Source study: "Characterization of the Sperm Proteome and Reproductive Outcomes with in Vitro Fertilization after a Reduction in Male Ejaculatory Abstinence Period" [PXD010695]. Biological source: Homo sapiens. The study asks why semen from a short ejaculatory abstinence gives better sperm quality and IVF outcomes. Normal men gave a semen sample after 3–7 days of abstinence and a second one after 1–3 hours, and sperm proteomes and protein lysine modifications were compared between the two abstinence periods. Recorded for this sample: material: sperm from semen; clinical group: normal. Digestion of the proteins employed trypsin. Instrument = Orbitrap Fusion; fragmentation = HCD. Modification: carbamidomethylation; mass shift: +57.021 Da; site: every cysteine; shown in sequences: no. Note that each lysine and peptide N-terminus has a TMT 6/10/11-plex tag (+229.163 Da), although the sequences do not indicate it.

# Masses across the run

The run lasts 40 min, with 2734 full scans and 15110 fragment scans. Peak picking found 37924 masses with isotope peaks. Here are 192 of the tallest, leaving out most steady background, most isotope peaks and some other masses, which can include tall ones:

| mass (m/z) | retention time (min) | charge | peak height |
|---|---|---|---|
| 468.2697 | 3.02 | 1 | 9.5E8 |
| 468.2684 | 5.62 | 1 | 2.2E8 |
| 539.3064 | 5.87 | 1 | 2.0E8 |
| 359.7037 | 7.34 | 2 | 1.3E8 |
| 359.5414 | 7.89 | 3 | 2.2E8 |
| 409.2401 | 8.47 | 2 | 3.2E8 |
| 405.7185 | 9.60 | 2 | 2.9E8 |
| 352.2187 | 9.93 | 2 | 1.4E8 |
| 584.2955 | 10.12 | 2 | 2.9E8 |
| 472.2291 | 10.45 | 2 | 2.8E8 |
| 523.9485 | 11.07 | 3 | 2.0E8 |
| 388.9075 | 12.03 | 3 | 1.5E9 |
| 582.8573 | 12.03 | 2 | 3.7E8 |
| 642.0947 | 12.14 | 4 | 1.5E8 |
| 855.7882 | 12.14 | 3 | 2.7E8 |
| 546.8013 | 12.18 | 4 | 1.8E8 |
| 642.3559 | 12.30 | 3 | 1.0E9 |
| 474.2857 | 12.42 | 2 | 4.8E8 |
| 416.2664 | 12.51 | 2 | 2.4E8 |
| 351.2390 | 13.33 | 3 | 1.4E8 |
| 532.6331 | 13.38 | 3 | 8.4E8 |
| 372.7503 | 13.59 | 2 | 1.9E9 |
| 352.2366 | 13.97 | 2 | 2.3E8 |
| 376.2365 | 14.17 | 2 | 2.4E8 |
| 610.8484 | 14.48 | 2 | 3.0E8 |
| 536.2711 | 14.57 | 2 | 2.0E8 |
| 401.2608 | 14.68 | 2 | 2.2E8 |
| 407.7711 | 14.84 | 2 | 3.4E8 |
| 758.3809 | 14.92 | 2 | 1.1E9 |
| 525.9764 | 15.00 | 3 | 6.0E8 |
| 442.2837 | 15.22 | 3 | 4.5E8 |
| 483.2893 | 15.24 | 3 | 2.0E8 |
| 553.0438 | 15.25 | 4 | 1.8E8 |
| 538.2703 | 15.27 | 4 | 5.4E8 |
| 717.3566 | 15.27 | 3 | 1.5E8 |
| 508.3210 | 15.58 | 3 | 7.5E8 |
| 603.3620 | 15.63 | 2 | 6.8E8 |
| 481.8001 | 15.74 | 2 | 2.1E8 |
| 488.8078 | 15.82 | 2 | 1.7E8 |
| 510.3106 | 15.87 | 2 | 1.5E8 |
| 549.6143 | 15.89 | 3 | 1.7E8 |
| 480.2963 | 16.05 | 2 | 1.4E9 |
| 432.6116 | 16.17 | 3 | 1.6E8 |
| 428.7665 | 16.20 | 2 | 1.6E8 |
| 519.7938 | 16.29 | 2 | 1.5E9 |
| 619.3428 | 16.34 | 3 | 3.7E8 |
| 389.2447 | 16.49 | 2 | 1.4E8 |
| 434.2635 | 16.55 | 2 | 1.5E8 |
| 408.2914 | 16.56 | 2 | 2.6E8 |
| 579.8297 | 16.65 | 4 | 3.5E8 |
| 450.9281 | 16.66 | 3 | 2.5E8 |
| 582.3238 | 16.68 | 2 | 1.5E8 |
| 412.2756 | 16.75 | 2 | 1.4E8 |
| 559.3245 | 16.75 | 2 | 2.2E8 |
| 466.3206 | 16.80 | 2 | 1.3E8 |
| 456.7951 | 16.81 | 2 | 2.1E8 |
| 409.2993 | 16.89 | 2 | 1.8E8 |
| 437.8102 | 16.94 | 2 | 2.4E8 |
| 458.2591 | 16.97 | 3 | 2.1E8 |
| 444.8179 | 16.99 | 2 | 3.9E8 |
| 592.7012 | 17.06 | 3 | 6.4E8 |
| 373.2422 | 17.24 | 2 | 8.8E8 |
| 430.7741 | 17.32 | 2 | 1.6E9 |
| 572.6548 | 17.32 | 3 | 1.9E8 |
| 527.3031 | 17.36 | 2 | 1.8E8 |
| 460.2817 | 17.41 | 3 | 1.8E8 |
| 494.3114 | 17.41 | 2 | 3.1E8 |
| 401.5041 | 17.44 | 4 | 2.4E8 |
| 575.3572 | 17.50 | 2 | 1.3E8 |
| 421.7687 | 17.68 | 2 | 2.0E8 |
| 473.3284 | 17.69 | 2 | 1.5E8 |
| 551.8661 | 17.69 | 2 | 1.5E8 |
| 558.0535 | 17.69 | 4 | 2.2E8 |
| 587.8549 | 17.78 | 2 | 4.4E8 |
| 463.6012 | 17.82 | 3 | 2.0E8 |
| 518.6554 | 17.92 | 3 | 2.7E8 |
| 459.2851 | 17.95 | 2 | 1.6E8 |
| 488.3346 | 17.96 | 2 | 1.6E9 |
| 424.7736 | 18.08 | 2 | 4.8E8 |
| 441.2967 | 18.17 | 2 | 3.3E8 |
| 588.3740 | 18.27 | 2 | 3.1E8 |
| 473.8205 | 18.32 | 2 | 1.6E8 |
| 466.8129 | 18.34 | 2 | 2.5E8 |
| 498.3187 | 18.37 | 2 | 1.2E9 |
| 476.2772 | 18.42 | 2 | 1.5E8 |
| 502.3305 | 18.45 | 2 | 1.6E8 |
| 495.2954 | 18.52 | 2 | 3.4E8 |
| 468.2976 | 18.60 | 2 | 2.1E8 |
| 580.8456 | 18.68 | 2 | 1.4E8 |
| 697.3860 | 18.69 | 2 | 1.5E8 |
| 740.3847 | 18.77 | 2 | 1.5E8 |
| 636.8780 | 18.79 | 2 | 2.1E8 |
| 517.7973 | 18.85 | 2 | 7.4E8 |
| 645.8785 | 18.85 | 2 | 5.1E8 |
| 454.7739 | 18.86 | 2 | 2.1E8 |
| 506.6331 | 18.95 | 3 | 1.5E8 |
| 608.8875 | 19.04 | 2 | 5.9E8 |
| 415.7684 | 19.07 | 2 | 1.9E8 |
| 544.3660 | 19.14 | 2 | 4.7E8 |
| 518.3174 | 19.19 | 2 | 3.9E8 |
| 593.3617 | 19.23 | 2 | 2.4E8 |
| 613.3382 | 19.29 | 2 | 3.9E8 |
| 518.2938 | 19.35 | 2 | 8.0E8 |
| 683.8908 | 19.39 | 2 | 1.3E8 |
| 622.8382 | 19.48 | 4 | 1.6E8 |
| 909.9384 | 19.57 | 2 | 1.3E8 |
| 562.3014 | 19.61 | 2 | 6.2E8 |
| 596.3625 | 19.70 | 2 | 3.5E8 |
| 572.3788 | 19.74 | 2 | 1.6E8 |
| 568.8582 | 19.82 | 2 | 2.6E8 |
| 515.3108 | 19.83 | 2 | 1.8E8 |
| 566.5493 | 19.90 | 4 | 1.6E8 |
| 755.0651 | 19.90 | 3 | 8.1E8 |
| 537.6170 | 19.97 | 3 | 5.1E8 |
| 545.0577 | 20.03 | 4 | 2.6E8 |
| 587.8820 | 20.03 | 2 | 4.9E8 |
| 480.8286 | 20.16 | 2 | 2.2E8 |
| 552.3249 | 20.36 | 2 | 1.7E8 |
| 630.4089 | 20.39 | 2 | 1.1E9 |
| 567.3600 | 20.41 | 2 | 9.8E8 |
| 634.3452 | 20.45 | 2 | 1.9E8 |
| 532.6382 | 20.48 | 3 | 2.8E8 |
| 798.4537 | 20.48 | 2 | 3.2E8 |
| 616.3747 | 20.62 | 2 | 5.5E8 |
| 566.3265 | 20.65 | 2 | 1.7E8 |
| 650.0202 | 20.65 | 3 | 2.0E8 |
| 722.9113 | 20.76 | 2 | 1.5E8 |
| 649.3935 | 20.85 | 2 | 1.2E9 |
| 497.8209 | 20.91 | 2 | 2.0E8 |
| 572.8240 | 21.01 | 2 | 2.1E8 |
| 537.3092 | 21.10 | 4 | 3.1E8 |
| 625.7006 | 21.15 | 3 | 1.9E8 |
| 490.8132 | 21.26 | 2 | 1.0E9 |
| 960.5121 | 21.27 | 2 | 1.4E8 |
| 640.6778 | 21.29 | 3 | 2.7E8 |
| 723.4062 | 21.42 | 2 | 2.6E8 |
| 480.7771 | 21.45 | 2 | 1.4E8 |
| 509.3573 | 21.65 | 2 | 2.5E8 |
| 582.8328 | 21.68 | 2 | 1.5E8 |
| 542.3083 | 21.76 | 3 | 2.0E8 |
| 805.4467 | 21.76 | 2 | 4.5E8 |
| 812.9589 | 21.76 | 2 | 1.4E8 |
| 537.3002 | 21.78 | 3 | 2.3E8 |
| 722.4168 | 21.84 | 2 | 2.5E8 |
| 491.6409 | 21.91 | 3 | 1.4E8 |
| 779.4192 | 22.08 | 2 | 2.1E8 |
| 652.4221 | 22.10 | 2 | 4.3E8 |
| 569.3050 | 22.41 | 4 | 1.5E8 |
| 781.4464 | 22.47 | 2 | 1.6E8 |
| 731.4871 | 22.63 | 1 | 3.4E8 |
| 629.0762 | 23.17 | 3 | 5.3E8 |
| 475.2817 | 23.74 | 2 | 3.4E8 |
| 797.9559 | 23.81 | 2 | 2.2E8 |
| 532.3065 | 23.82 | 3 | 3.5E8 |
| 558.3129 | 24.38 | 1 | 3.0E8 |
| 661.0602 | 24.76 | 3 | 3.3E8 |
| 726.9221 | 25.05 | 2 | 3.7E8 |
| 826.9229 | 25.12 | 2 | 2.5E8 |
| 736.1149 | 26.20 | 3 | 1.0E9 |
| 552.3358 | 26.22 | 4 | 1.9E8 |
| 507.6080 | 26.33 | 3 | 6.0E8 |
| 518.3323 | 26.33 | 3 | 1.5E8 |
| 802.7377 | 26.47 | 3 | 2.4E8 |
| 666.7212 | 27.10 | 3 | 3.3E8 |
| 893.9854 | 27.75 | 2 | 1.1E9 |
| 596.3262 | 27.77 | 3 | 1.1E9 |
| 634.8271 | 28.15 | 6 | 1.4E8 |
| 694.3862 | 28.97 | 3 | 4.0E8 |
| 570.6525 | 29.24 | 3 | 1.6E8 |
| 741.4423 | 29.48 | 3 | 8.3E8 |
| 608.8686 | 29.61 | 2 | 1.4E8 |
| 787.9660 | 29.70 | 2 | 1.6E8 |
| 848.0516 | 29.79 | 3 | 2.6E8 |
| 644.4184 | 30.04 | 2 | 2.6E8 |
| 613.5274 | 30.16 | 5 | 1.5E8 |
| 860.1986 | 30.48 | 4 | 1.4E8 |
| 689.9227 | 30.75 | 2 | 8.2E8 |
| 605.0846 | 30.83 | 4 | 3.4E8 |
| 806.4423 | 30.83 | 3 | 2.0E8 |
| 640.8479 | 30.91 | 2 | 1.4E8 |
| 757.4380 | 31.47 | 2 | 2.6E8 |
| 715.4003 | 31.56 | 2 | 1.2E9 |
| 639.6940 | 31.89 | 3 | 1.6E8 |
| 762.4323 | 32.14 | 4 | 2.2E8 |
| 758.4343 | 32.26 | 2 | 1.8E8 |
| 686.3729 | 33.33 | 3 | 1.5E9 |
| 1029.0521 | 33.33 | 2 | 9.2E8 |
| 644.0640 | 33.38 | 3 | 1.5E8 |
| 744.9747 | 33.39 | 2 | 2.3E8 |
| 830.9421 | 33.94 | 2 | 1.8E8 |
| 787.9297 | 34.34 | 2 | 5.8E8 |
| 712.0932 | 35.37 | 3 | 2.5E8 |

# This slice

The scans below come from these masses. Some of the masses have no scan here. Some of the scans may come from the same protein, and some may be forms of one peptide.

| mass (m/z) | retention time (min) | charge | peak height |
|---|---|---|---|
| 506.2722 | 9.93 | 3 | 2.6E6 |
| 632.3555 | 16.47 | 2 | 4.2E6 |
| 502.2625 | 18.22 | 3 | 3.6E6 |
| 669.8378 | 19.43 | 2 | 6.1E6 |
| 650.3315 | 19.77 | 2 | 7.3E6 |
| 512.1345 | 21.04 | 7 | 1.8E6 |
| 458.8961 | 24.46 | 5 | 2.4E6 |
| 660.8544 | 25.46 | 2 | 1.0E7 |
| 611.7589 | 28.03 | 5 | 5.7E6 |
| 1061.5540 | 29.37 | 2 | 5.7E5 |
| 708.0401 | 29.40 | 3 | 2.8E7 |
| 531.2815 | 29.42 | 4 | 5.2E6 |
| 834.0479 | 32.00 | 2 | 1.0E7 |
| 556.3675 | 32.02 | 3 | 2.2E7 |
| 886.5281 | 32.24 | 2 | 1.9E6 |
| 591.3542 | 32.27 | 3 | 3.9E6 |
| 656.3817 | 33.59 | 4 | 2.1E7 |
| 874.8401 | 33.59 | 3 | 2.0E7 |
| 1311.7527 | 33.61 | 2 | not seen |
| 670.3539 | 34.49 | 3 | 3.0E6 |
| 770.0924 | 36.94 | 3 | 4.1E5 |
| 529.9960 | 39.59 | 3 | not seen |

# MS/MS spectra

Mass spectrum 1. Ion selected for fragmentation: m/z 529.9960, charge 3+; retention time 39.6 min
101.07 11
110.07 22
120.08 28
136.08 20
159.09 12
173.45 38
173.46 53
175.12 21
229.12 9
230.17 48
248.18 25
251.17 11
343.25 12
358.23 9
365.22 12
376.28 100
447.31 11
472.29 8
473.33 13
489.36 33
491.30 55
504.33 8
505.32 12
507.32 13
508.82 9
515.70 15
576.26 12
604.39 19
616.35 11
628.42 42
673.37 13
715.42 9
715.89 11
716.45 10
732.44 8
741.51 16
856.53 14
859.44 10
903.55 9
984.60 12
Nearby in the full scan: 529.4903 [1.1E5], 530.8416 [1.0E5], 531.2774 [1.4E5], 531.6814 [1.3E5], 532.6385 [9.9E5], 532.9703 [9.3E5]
Shortlist:
1) LVSVIDQIDK - very strong, 99%
Protein: Radial spoke head protein 9 homolog (RSPH9, Q9H1X1)
Fragment annotation:
101.07  imm Q
230.17  tag ion
343.25  b1
376.28  y1
491.30  y2
604.39  y3
628.42  b4
715.42  y4-NH3
732.44  y4
741.51  b5
856.53  b6
984.60  b7

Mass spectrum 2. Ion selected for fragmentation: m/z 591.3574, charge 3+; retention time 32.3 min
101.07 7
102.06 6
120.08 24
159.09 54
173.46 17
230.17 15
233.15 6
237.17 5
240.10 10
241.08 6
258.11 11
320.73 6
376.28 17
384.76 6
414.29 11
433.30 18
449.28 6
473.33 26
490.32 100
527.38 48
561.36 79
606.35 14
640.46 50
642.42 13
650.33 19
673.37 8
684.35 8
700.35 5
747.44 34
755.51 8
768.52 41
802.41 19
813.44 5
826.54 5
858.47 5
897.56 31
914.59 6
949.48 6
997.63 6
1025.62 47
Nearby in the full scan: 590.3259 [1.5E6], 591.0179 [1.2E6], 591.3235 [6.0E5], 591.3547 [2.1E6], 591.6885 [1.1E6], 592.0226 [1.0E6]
Shortlist:
1) LALLQEQWAGGK - very strong, 99%
Protein: Steroid receptor RNA activator 1 (SRA1, Q9HD15)
Fragment annotation:
101.07  imm Q
102.06  imm E
159.09  imm W
230.17  tag ion
240.10  internal QE-H2O
258.11  internal QE
376.28  y1
414.29  b2
433.30  y2
490.32  y3
527.38  b3
561.36  y4
640.46  b4
747.44  y5
768.52  b5
858.47  y6-NH3
897.56  b6
997.63  a7
1025.62  b7

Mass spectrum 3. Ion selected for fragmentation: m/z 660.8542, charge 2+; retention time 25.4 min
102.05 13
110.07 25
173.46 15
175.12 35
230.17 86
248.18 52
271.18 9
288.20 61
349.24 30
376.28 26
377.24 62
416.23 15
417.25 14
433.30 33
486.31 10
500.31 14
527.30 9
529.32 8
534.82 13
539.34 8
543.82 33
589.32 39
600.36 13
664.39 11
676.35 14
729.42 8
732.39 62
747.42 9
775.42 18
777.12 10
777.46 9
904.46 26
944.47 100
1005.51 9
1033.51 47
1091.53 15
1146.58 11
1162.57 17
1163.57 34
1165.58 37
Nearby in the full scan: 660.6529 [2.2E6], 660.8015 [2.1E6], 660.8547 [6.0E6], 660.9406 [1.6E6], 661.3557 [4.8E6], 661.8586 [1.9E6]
Shortlist:
1) FPDSVEELR - very strong, 99%
Protein: Mitochondrial import receptor subunit TOM34 (TOMM34, Q15785)
Fragment annotation:
102.05  imm E
175.12  y1
230.17  tag ion
271.18  y2-NH3
288.20  y2
349.24  a1
377.24  b1
417.25  y3
589.32  b3
676.35  b4
732.39  y6
747.42  a5
775.42  b5
904.46  b6
944.47  y8
1005.51  a7
1033.51  b7

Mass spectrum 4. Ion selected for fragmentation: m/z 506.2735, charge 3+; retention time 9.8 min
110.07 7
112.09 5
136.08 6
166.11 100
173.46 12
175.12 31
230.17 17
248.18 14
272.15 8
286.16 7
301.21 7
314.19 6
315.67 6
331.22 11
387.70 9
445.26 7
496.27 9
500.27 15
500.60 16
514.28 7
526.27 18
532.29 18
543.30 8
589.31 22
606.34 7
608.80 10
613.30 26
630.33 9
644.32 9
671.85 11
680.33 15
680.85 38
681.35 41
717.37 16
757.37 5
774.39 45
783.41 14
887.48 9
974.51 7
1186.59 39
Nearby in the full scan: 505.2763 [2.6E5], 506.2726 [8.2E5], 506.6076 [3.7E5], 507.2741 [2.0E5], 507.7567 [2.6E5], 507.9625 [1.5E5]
Shortlist:
1) ASGSGQGLSPDRR - very strong, 99%
Protein: Radial spoke head protein 9 homolog (RSPH9, Q9H1X1)
Fragment annotation:
112.09  imm R-NH3
166.11  y2^2+
175.12  y1
230.17  tag ion
272.15  y4^2+
301.21  b1
314.19  y2-NH3
315.67  y5^2+
331.22  y2
445.26  b3
500.27  precursor-H2O^3+
500.60  precursor-NH3^3+
514.28  b4-H2O
526.27  y4-NH3
532.29  b4
543.30  y4
589.31  b5
608.80  y12^2+
613.30  y5-NH3
630.33  y5
671.85  b12^2+
717.37  b6
757.37  b7-NH3
774.39  b7
783.41  y7-NH3
887.48  b8
974.51  b9
1186.59  b11

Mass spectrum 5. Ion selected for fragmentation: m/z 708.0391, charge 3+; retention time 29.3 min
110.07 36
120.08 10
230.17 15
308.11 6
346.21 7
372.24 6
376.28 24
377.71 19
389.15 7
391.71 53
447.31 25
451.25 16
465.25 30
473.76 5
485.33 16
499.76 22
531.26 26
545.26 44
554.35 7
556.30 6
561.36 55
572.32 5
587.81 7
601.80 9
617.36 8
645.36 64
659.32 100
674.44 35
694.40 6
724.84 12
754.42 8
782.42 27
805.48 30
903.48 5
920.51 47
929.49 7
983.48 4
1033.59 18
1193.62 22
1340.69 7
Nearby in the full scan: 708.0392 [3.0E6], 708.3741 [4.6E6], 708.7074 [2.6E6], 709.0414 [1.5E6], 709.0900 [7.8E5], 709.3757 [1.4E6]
Shortlist:
1) AALCHFCIDMLNAK - very strong, 99%
Protein: Alpha-soluble NSF attachment protein (NAPA, P54920)
Fragment annotation:
110.07  imm H
120.08  imm F
230.17  tag ion
308.11  internal FC
372.24  b2
376.28  y1
389.15  internal CID
391.71  b5^2+
447.31  y2
465.25  b6^2+
485.33  b3
545.26  b7^2+
561.36  y3
601.80  b8^2+
617.36  a4
645.36  b4
659.32  b9^2+
674.44  y4
724.84  b10^2+
754.42  a5
782.42  b5
805.48  y5
903.48  y6-NH3
920.51  y6
929.49  b6
1033.59  y7
1193.62  y8
1340.69  y9

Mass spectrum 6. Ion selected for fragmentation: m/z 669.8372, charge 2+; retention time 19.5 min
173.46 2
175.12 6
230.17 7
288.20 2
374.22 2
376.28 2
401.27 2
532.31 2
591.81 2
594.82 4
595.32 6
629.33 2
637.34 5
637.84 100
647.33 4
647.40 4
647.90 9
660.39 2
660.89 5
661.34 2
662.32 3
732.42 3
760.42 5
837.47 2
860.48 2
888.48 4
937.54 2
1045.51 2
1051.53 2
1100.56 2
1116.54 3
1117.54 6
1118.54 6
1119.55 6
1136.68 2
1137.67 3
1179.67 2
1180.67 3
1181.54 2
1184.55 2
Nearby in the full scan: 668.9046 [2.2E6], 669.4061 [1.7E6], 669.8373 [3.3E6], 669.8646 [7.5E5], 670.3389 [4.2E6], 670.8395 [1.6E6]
Shortlist:
1) GSWSIQM[Oxidation]ER - strong, 90%
Protein: Radial spoke head protein 9 homolog (RSPH9, Q9H1X1)
Fragment annotation:
175.12  y1
230.17  tag ion
374.22  b2
532.31  a3
629.33  b4-H2O
637.84  precursor-CH4SO^2+
647.33  b4
732.42  a5
760.42  b5
860.48  a6
888.48  b6
1100.56  b8-CH4SO

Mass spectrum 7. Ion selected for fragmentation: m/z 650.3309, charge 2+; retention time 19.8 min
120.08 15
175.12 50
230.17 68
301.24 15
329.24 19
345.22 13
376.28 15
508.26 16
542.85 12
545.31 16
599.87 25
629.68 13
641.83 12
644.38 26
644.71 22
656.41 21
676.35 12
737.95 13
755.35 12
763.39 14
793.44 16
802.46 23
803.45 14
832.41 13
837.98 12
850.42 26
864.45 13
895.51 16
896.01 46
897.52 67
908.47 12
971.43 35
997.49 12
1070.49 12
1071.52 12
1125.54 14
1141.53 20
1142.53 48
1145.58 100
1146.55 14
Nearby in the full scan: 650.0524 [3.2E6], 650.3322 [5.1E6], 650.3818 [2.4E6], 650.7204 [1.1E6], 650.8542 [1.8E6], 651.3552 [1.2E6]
Shortlist:
1) VSEMSSFQR - very strong, 99%
Protein: Fatty acid CoA ligase Acsl3 (ACSL3, O95573)
Fragment annotation:
120.08  imm F
175.12  y1
230.17  tag ion
301.24  a1
329.24  b1
545.31  b3
676.35  b4
755.35  y6
763.39  b5
832.41  b6-H2O
850.42  b6
971.43  y8
997.49  b7
1125.54  b8

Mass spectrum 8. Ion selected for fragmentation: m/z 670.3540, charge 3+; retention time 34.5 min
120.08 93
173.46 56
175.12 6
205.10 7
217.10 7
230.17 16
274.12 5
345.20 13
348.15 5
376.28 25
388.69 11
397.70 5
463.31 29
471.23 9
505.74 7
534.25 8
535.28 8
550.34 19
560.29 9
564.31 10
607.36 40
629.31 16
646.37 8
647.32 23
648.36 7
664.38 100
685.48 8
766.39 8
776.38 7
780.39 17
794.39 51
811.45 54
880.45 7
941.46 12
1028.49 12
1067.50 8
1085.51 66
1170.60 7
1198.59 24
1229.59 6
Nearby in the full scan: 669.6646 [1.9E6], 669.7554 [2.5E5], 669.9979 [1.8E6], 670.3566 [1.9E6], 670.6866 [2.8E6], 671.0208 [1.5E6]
Shortlist:
1) N[Deamidated]SQSFFSGLFGGSSK - very strong, 99%
Protein: Alpha-soluble NSF attachment protein (NAPA, P54920)
Fragment annotation:
120.08  imm F
205.10  internal FG
230.17  tag ion
345.20  b1
376.28  y1
463.31  y2
550.34  y3
560.29  b3
607.36  y4
629.31  b4-H2O
646.37  y5-H2O
647.32  b4
664.38  y5
766.39  a5
776.38  b5-H2O
794.39  b5
811.45  y6
941.46  b6
1028.49  b7
1067.50  b8-H2O
1085.51  b8
1170.60  a9
1198.59  b9

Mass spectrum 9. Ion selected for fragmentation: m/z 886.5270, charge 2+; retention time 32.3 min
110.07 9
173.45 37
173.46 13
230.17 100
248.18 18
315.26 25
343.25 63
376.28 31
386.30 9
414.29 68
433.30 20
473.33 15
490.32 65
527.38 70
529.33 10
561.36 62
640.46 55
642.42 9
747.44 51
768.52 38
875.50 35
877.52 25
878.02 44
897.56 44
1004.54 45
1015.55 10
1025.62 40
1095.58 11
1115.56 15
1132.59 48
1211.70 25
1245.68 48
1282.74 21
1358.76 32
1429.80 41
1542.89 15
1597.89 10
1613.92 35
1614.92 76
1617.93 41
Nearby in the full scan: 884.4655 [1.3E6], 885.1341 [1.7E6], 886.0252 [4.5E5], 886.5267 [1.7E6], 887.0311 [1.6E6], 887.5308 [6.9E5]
The same neutral mass as scan 2, in a different charge state and at about the same time. Recurring here: that scan's b5, b6, b7, y1, y2, y3, y4 and y5.
Shortlist:
1) LALLQEQWAGGK - very strong, 99%
Protein: Steroid receptor RNA activator 1 (SRA1, Q9HD15)
Fragment annotation:
230.17  tag ion
315.26  a1
343.25  b1
376.28  y1
386.30  a2
414.29  b2
433.30  y2
490.32  y3
527.38  b3
561.36  y4
640.46  b4
747.44  y5
768.52  b5
875.50  y6
877.52  precursor-H2O^2+
878.02  precursor-NH3^2+
897.56  b6
1004.54  y7
1025.62  b7
1115.56  y8-NH3
1132.59  y8
1211.70  b8
1245.68  y9
1282.74  b9
1358.76  y10
1429.80  y11

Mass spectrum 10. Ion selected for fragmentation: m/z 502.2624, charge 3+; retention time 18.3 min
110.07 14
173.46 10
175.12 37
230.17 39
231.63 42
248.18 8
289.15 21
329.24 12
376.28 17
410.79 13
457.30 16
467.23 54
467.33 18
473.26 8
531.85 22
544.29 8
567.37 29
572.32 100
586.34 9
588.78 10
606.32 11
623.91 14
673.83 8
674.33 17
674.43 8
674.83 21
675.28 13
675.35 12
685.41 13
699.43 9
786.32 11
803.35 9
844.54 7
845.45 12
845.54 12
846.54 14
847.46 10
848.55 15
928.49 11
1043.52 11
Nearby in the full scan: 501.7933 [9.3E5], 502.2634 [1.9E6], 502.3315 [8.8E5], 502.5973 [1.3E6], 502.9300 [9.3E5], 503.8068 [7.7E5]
Shortlist:
1) VGADLQDDMRR - very strong, 99%
Protein: Mitochondrial enolase superfamily member 1 (ENOSF1, Q7L5Y1)
Fragment annotation:
175.12  y1
230.17  tag ion
231.63  y3^2+
289.15  y4^2+
329.24  b1
457.30  b3
467.23  y7^2+
572.32  b4
588.78  y10^2+
685.41  b5
803.35  y6-NH3
928.49  b7
1043.52  b8

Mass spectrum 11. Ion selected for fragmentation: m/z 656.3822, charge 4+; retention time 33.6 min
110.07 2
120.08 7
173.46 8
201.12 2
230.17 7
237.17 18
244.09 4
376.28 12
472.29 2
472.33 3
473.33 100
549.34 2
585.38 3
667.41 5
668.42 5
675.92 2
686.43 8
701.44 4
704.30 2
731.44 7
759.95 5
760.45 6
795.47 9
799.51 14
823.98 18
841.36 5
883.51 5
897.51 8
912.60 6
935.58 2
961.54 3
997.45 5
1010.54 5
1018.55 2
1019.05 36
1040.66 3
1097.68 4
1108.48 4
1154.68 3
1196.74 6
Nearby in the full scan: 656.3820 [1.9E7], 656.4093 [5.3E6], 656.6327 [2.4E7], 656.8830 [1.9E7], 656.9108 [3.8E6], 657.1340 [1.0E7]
Shortlist:
1) EILTLLQGVHQGAGFQDIPK - very strong, 99%
Protein: Translin (TSN, Q15631)
Fragment annotation:
110.07  imm H
120.08  imm F
230.17  tag ion
237.17  y2^2+
244.09  internal QD
376.28  y1
473.33  y2
585.38  b3
667.41  b10^2+
668.42  b4-H2O
686.43  b4
701.44  y4
731.44  b11^2+
759.95  b12^2+
760.45  b12^2+ isotope
795.47  b13^2+
799.51  b5
823.98  b14^2+
897.51  b15^2+
912.60  b6
961.54  b16^2+
1010.54  b17-NH3^2+
1019.05  b17^2+
1040.66  b7
1097.68  b8
1196.74  b9

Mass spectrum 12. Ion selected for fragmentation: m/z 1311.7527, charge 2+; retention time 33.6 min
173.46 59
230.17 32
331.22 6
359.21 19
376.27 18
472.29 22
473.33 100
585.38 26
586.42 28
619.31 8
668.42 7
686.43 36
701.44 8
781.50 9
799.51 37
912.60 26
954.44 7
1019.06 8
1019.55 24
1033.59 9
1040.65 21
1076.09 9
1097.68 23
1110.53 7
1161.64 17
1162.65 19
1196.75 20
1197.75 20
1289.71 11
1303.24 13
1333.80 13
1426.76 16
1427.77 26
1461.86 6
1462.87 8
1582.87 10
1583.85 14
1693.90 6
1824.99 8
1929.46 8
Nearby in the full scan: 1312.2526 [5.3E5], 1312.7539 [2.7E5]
The same neutral mass as scan 11, at another charge and at about the same time. Shared peaks include scan 11's b6, b7, b8, b9, b17^2+, y1, y2 and y4.
Shortlist:
1) EILTLLQGVHQGAGFQDIPK - very strong, 99%
Protein: Translin (TSN, Q15631)
Fragment annotation:
230.17  tag ion
331.22  a1
359.21  b1
376.27  y1
472.29  b2
473.33  y2
585.38  b3
586.42  y3
668.42  b4-H2O
686.43  b4
701.44  y4
781.50  b5-H2O
799.51  b5
912.60  b6
1019.06  b17^2+
1033.59  y7
1040.65  b7
1097.68  b8
1161.64  y9
1162.65  y9 isotope
1196.75  b9
1197.75  b9 isotope
1289.71  y10
1303.24  precursor-NH3^2+
1333.80  b10
1426.76  y11
1427.77  y11 isotope
1461.86  b11
1462.87  b11 isotope

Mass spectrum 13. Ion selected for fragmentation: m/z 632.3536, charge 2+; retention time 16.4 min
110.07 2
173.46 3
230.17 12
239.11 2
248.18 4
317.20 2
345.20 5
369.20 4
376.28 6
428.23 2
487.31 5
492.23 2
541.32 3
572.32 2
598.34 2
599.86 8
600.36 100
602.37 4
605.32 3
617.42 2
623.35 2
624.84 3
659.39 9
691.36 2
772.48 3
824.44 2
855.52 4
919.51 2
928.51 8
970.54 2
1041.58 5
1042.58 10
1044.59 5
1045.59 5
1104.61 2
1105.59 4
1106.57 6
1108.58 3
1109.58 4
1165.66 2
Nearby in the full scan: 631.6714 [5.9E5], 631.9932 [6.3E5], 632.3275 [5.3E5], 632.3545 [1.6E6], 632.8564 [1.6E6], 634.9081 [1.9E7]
Shortlist:
1) DM[Oxidation]IGPEK - very strong, 99%
Protein: Mitochondrial enolase superfamily member 1 (ENOSF1, Q7L5Y1)
Fragment annotation:
230.17  tag ion
317.20  a1
345.20  b1
376.28  y1
428.23  b2-CH4SO
487.31  y2-H2O
492.23  b2
541.32  b3-CH4SO
598.34  b4-CH4SO
600.36  precursor-CH4SO^2+
602.37  y3
605.32  b3
623.35  precursor-H2O^2+
659.39  y4
772.48  y5
824.44  b6-CH4SO
919.51  y6

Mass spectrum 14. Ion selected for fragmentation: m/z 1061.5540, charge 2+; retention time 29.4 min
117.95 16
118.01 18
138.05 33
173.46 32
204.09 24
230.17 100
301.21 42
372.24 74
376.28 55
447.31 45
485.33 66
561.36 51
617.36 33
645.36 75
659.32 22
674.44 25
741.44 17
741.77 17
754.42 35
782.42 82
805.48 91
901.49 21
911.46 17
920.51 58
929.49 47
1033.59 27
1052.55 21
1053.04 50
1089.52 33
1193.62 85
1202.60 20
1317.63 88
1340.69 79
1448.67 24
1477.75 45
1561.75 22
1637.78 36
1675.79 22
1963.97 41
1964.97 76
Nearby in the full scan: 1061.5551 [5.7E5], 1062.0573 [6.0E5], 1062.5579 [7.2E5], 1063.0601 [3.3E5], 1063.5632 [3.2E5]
Same neutral mass as scan 5, at another charge and at about the same time. The peaks in common include scan 5's y2, y3, y4, y5, y6, y7, y8 and y9.
Shortlist:
1) AALCHFCIDMLNAK - very strong, 99%
Protein: Alpha-soluble NSF attachment protein (NAPA, P54920)
Fragment annotation:
230.17  tag ion
301.21  b1
372.24  b2
376.28  y1
447.31  y2
485.33  b3
561.36  y3
617.36  a4
645.36  b4
659.32  b9^2+
674.44  y4
754.42  a5
782.42  b5
805.48  y5
901.49  a6
911.46  y13^2+
920.51  y6
929.49  b6
1033.59  y7
1052.55  precursor-H2O^2+
1053.04  precursor-NH3^2+
1089.52  b7
1193.62  y8
1202.60  b8
1317.63  b9
1340.69  y9
1448.67  b10
1477.75  y10
1561.75  b11
1637.78  y11
1675.79  b12

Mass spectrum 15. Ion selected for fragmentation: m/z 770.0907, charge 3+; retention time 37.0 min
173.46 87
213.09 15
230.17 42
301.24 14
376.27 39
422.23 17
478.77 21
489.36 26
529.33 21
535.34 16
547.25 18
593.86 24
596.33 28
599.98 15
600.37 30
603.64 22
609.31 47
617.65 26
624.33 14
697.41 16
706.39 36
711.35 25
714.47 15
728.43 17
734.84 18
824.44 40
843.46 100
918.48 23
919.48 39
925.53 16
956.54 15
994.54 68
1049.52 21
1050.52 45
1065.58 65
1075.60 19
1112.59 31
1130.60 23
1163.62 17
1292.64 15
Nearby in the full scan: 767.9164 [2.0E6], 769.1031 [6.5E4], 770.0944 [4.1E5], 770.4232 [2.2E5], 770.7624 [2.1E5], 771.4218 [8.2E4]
Shortlist:
1) WIAQDLSSLAGLLDQHGVR - very strong, 99%
Protein: Prostamide/prostaglandin F synthase (PRXL2B, Q8TBF2)
Fragment annotation:
230.17  tag ion
529.33  b2
596.33  y5
600.37  b3
711.35  y6
728.43  b4
824.44  y7
843.46  b5
956.54  b6
994.54  y9
1065.58  y10
1112.59  b8-H2O
1130.60  b8

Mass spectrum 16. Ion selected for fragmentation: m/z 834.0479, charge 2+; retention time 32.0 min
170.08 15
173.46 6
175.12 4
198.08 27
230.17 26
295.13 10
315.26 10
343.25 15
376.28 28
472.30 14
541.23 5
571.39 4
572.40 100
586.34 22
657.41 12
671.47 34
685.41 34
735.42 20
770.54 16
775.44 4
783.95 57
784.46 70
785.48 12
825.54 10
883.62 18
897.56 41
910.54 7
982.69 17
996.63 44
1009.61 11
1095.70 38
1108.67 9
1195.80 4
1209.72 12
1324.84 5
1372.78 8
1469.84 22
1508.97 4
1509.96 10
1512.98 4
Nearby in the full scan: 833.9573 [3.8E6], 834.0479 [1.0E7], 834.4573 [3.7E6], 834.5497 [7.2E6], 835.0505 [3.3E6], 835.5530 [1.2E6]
Shortlist:
1) IENVVLVVPVK - very strong, 99%
Protein: Xaa-Pro aminopeptidase 1 (XPNPEP1, Q9NQW7)
Fragment annotation:
230.17  tag ion
315.26  a1
343.25  b1
376.28  y1
472.30  b2
572.40  y3
586.34  b3
657.41  a4
671.47  y4
685.41  b4
770.54  y5
825.54  precursor-NH3^2+
883.62  y6
897.56  b6
982.69  y7
996.63  b7
1095.70  b8
1195.80  y9
1324.84  y10

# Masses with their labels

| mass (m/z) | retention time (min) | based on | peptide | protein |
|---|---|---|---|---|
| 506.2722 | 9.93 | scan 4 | ASGSGQGLSPDRR | RSPH9 |
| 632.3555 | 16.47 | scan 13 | DM[Oxidation]IGPEK | ENOSF1 |
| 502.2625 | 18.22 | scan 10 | VGADLQDDMRR | ENOSF1 |
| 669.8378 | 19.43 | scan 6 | GSWSIQM[Oxidation]ER | RSPH9 |
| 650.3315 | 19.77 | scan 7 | VSEMSSFQR | ACSL3 |
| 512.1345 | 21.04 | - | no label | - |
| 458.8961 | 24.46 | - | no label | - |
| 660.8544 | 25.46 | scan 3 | FPDSVEELR | TOMM34 |
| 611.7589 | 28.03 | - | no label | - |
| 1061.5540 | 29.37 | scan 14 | AALCHFCIDMLNAK | NAPA |
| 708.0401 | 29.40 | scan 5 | AALCHFCIDMLNAK | NAPA |
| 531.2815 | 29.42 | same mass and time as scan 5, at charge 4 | AALCHFCIDMLNAK | NAPA |
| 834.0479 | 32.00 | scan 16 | IENVVLVVPVK | XPNPEP1 |
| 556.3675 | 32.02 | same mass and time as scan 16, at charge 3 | IENVVLVVPVK | XPNPEP1 |
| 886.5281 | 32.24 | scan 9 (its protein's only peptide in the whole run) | LALLQEQWAGGK | SRA1 (rests on one peptide) |
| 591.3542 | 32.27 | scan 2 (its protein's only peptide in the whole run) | LALLQEQWAGGK | SRA1 (rests on one peptide) |
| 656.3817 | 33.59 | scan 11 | EILTLLQGVHQGAGFQDIPK | TSN |
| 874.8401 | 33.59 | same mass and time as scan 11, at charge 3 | EILTLLQGVHQGAGFQDIPK | TSN |
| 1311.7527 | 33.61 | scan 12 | EILTLLQGVHQGAGFQDIPK | TSN |
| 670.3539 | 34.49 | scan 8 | N[Deamidated]SQSFFSGLFGGSSK | NAPA |
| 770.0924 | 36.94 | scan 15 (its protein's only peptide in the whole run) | WIAQDLSSLAGLLDQHGVR | PRXL2B (rests on one peptide) |
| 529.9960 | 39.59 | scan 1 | LVSVIDQIDK | RSPH9 |

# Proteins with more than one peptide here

- Scans 1, 4 and 6: 3 peptides of Radial spoke head protein 9 homolog (RSPH9, Q9H1X1). These scans cover residues 13-25, 140-149 and 224-232 of its 276 residues.
- Scans 5, 8 and 14: 2 peptides of Alpha-soluble NSF attachment protein (NAPA, P54920). These scans cover residues 23-37 and 209-222 of its 295 residues.
- Scans 10 and 13: 2 peptides of Mitochondrial enolase superfamily member 1 (ENOSF1, Q7L5Y1). These scans cover residues 223-233 and 239-245 of its 443 residues.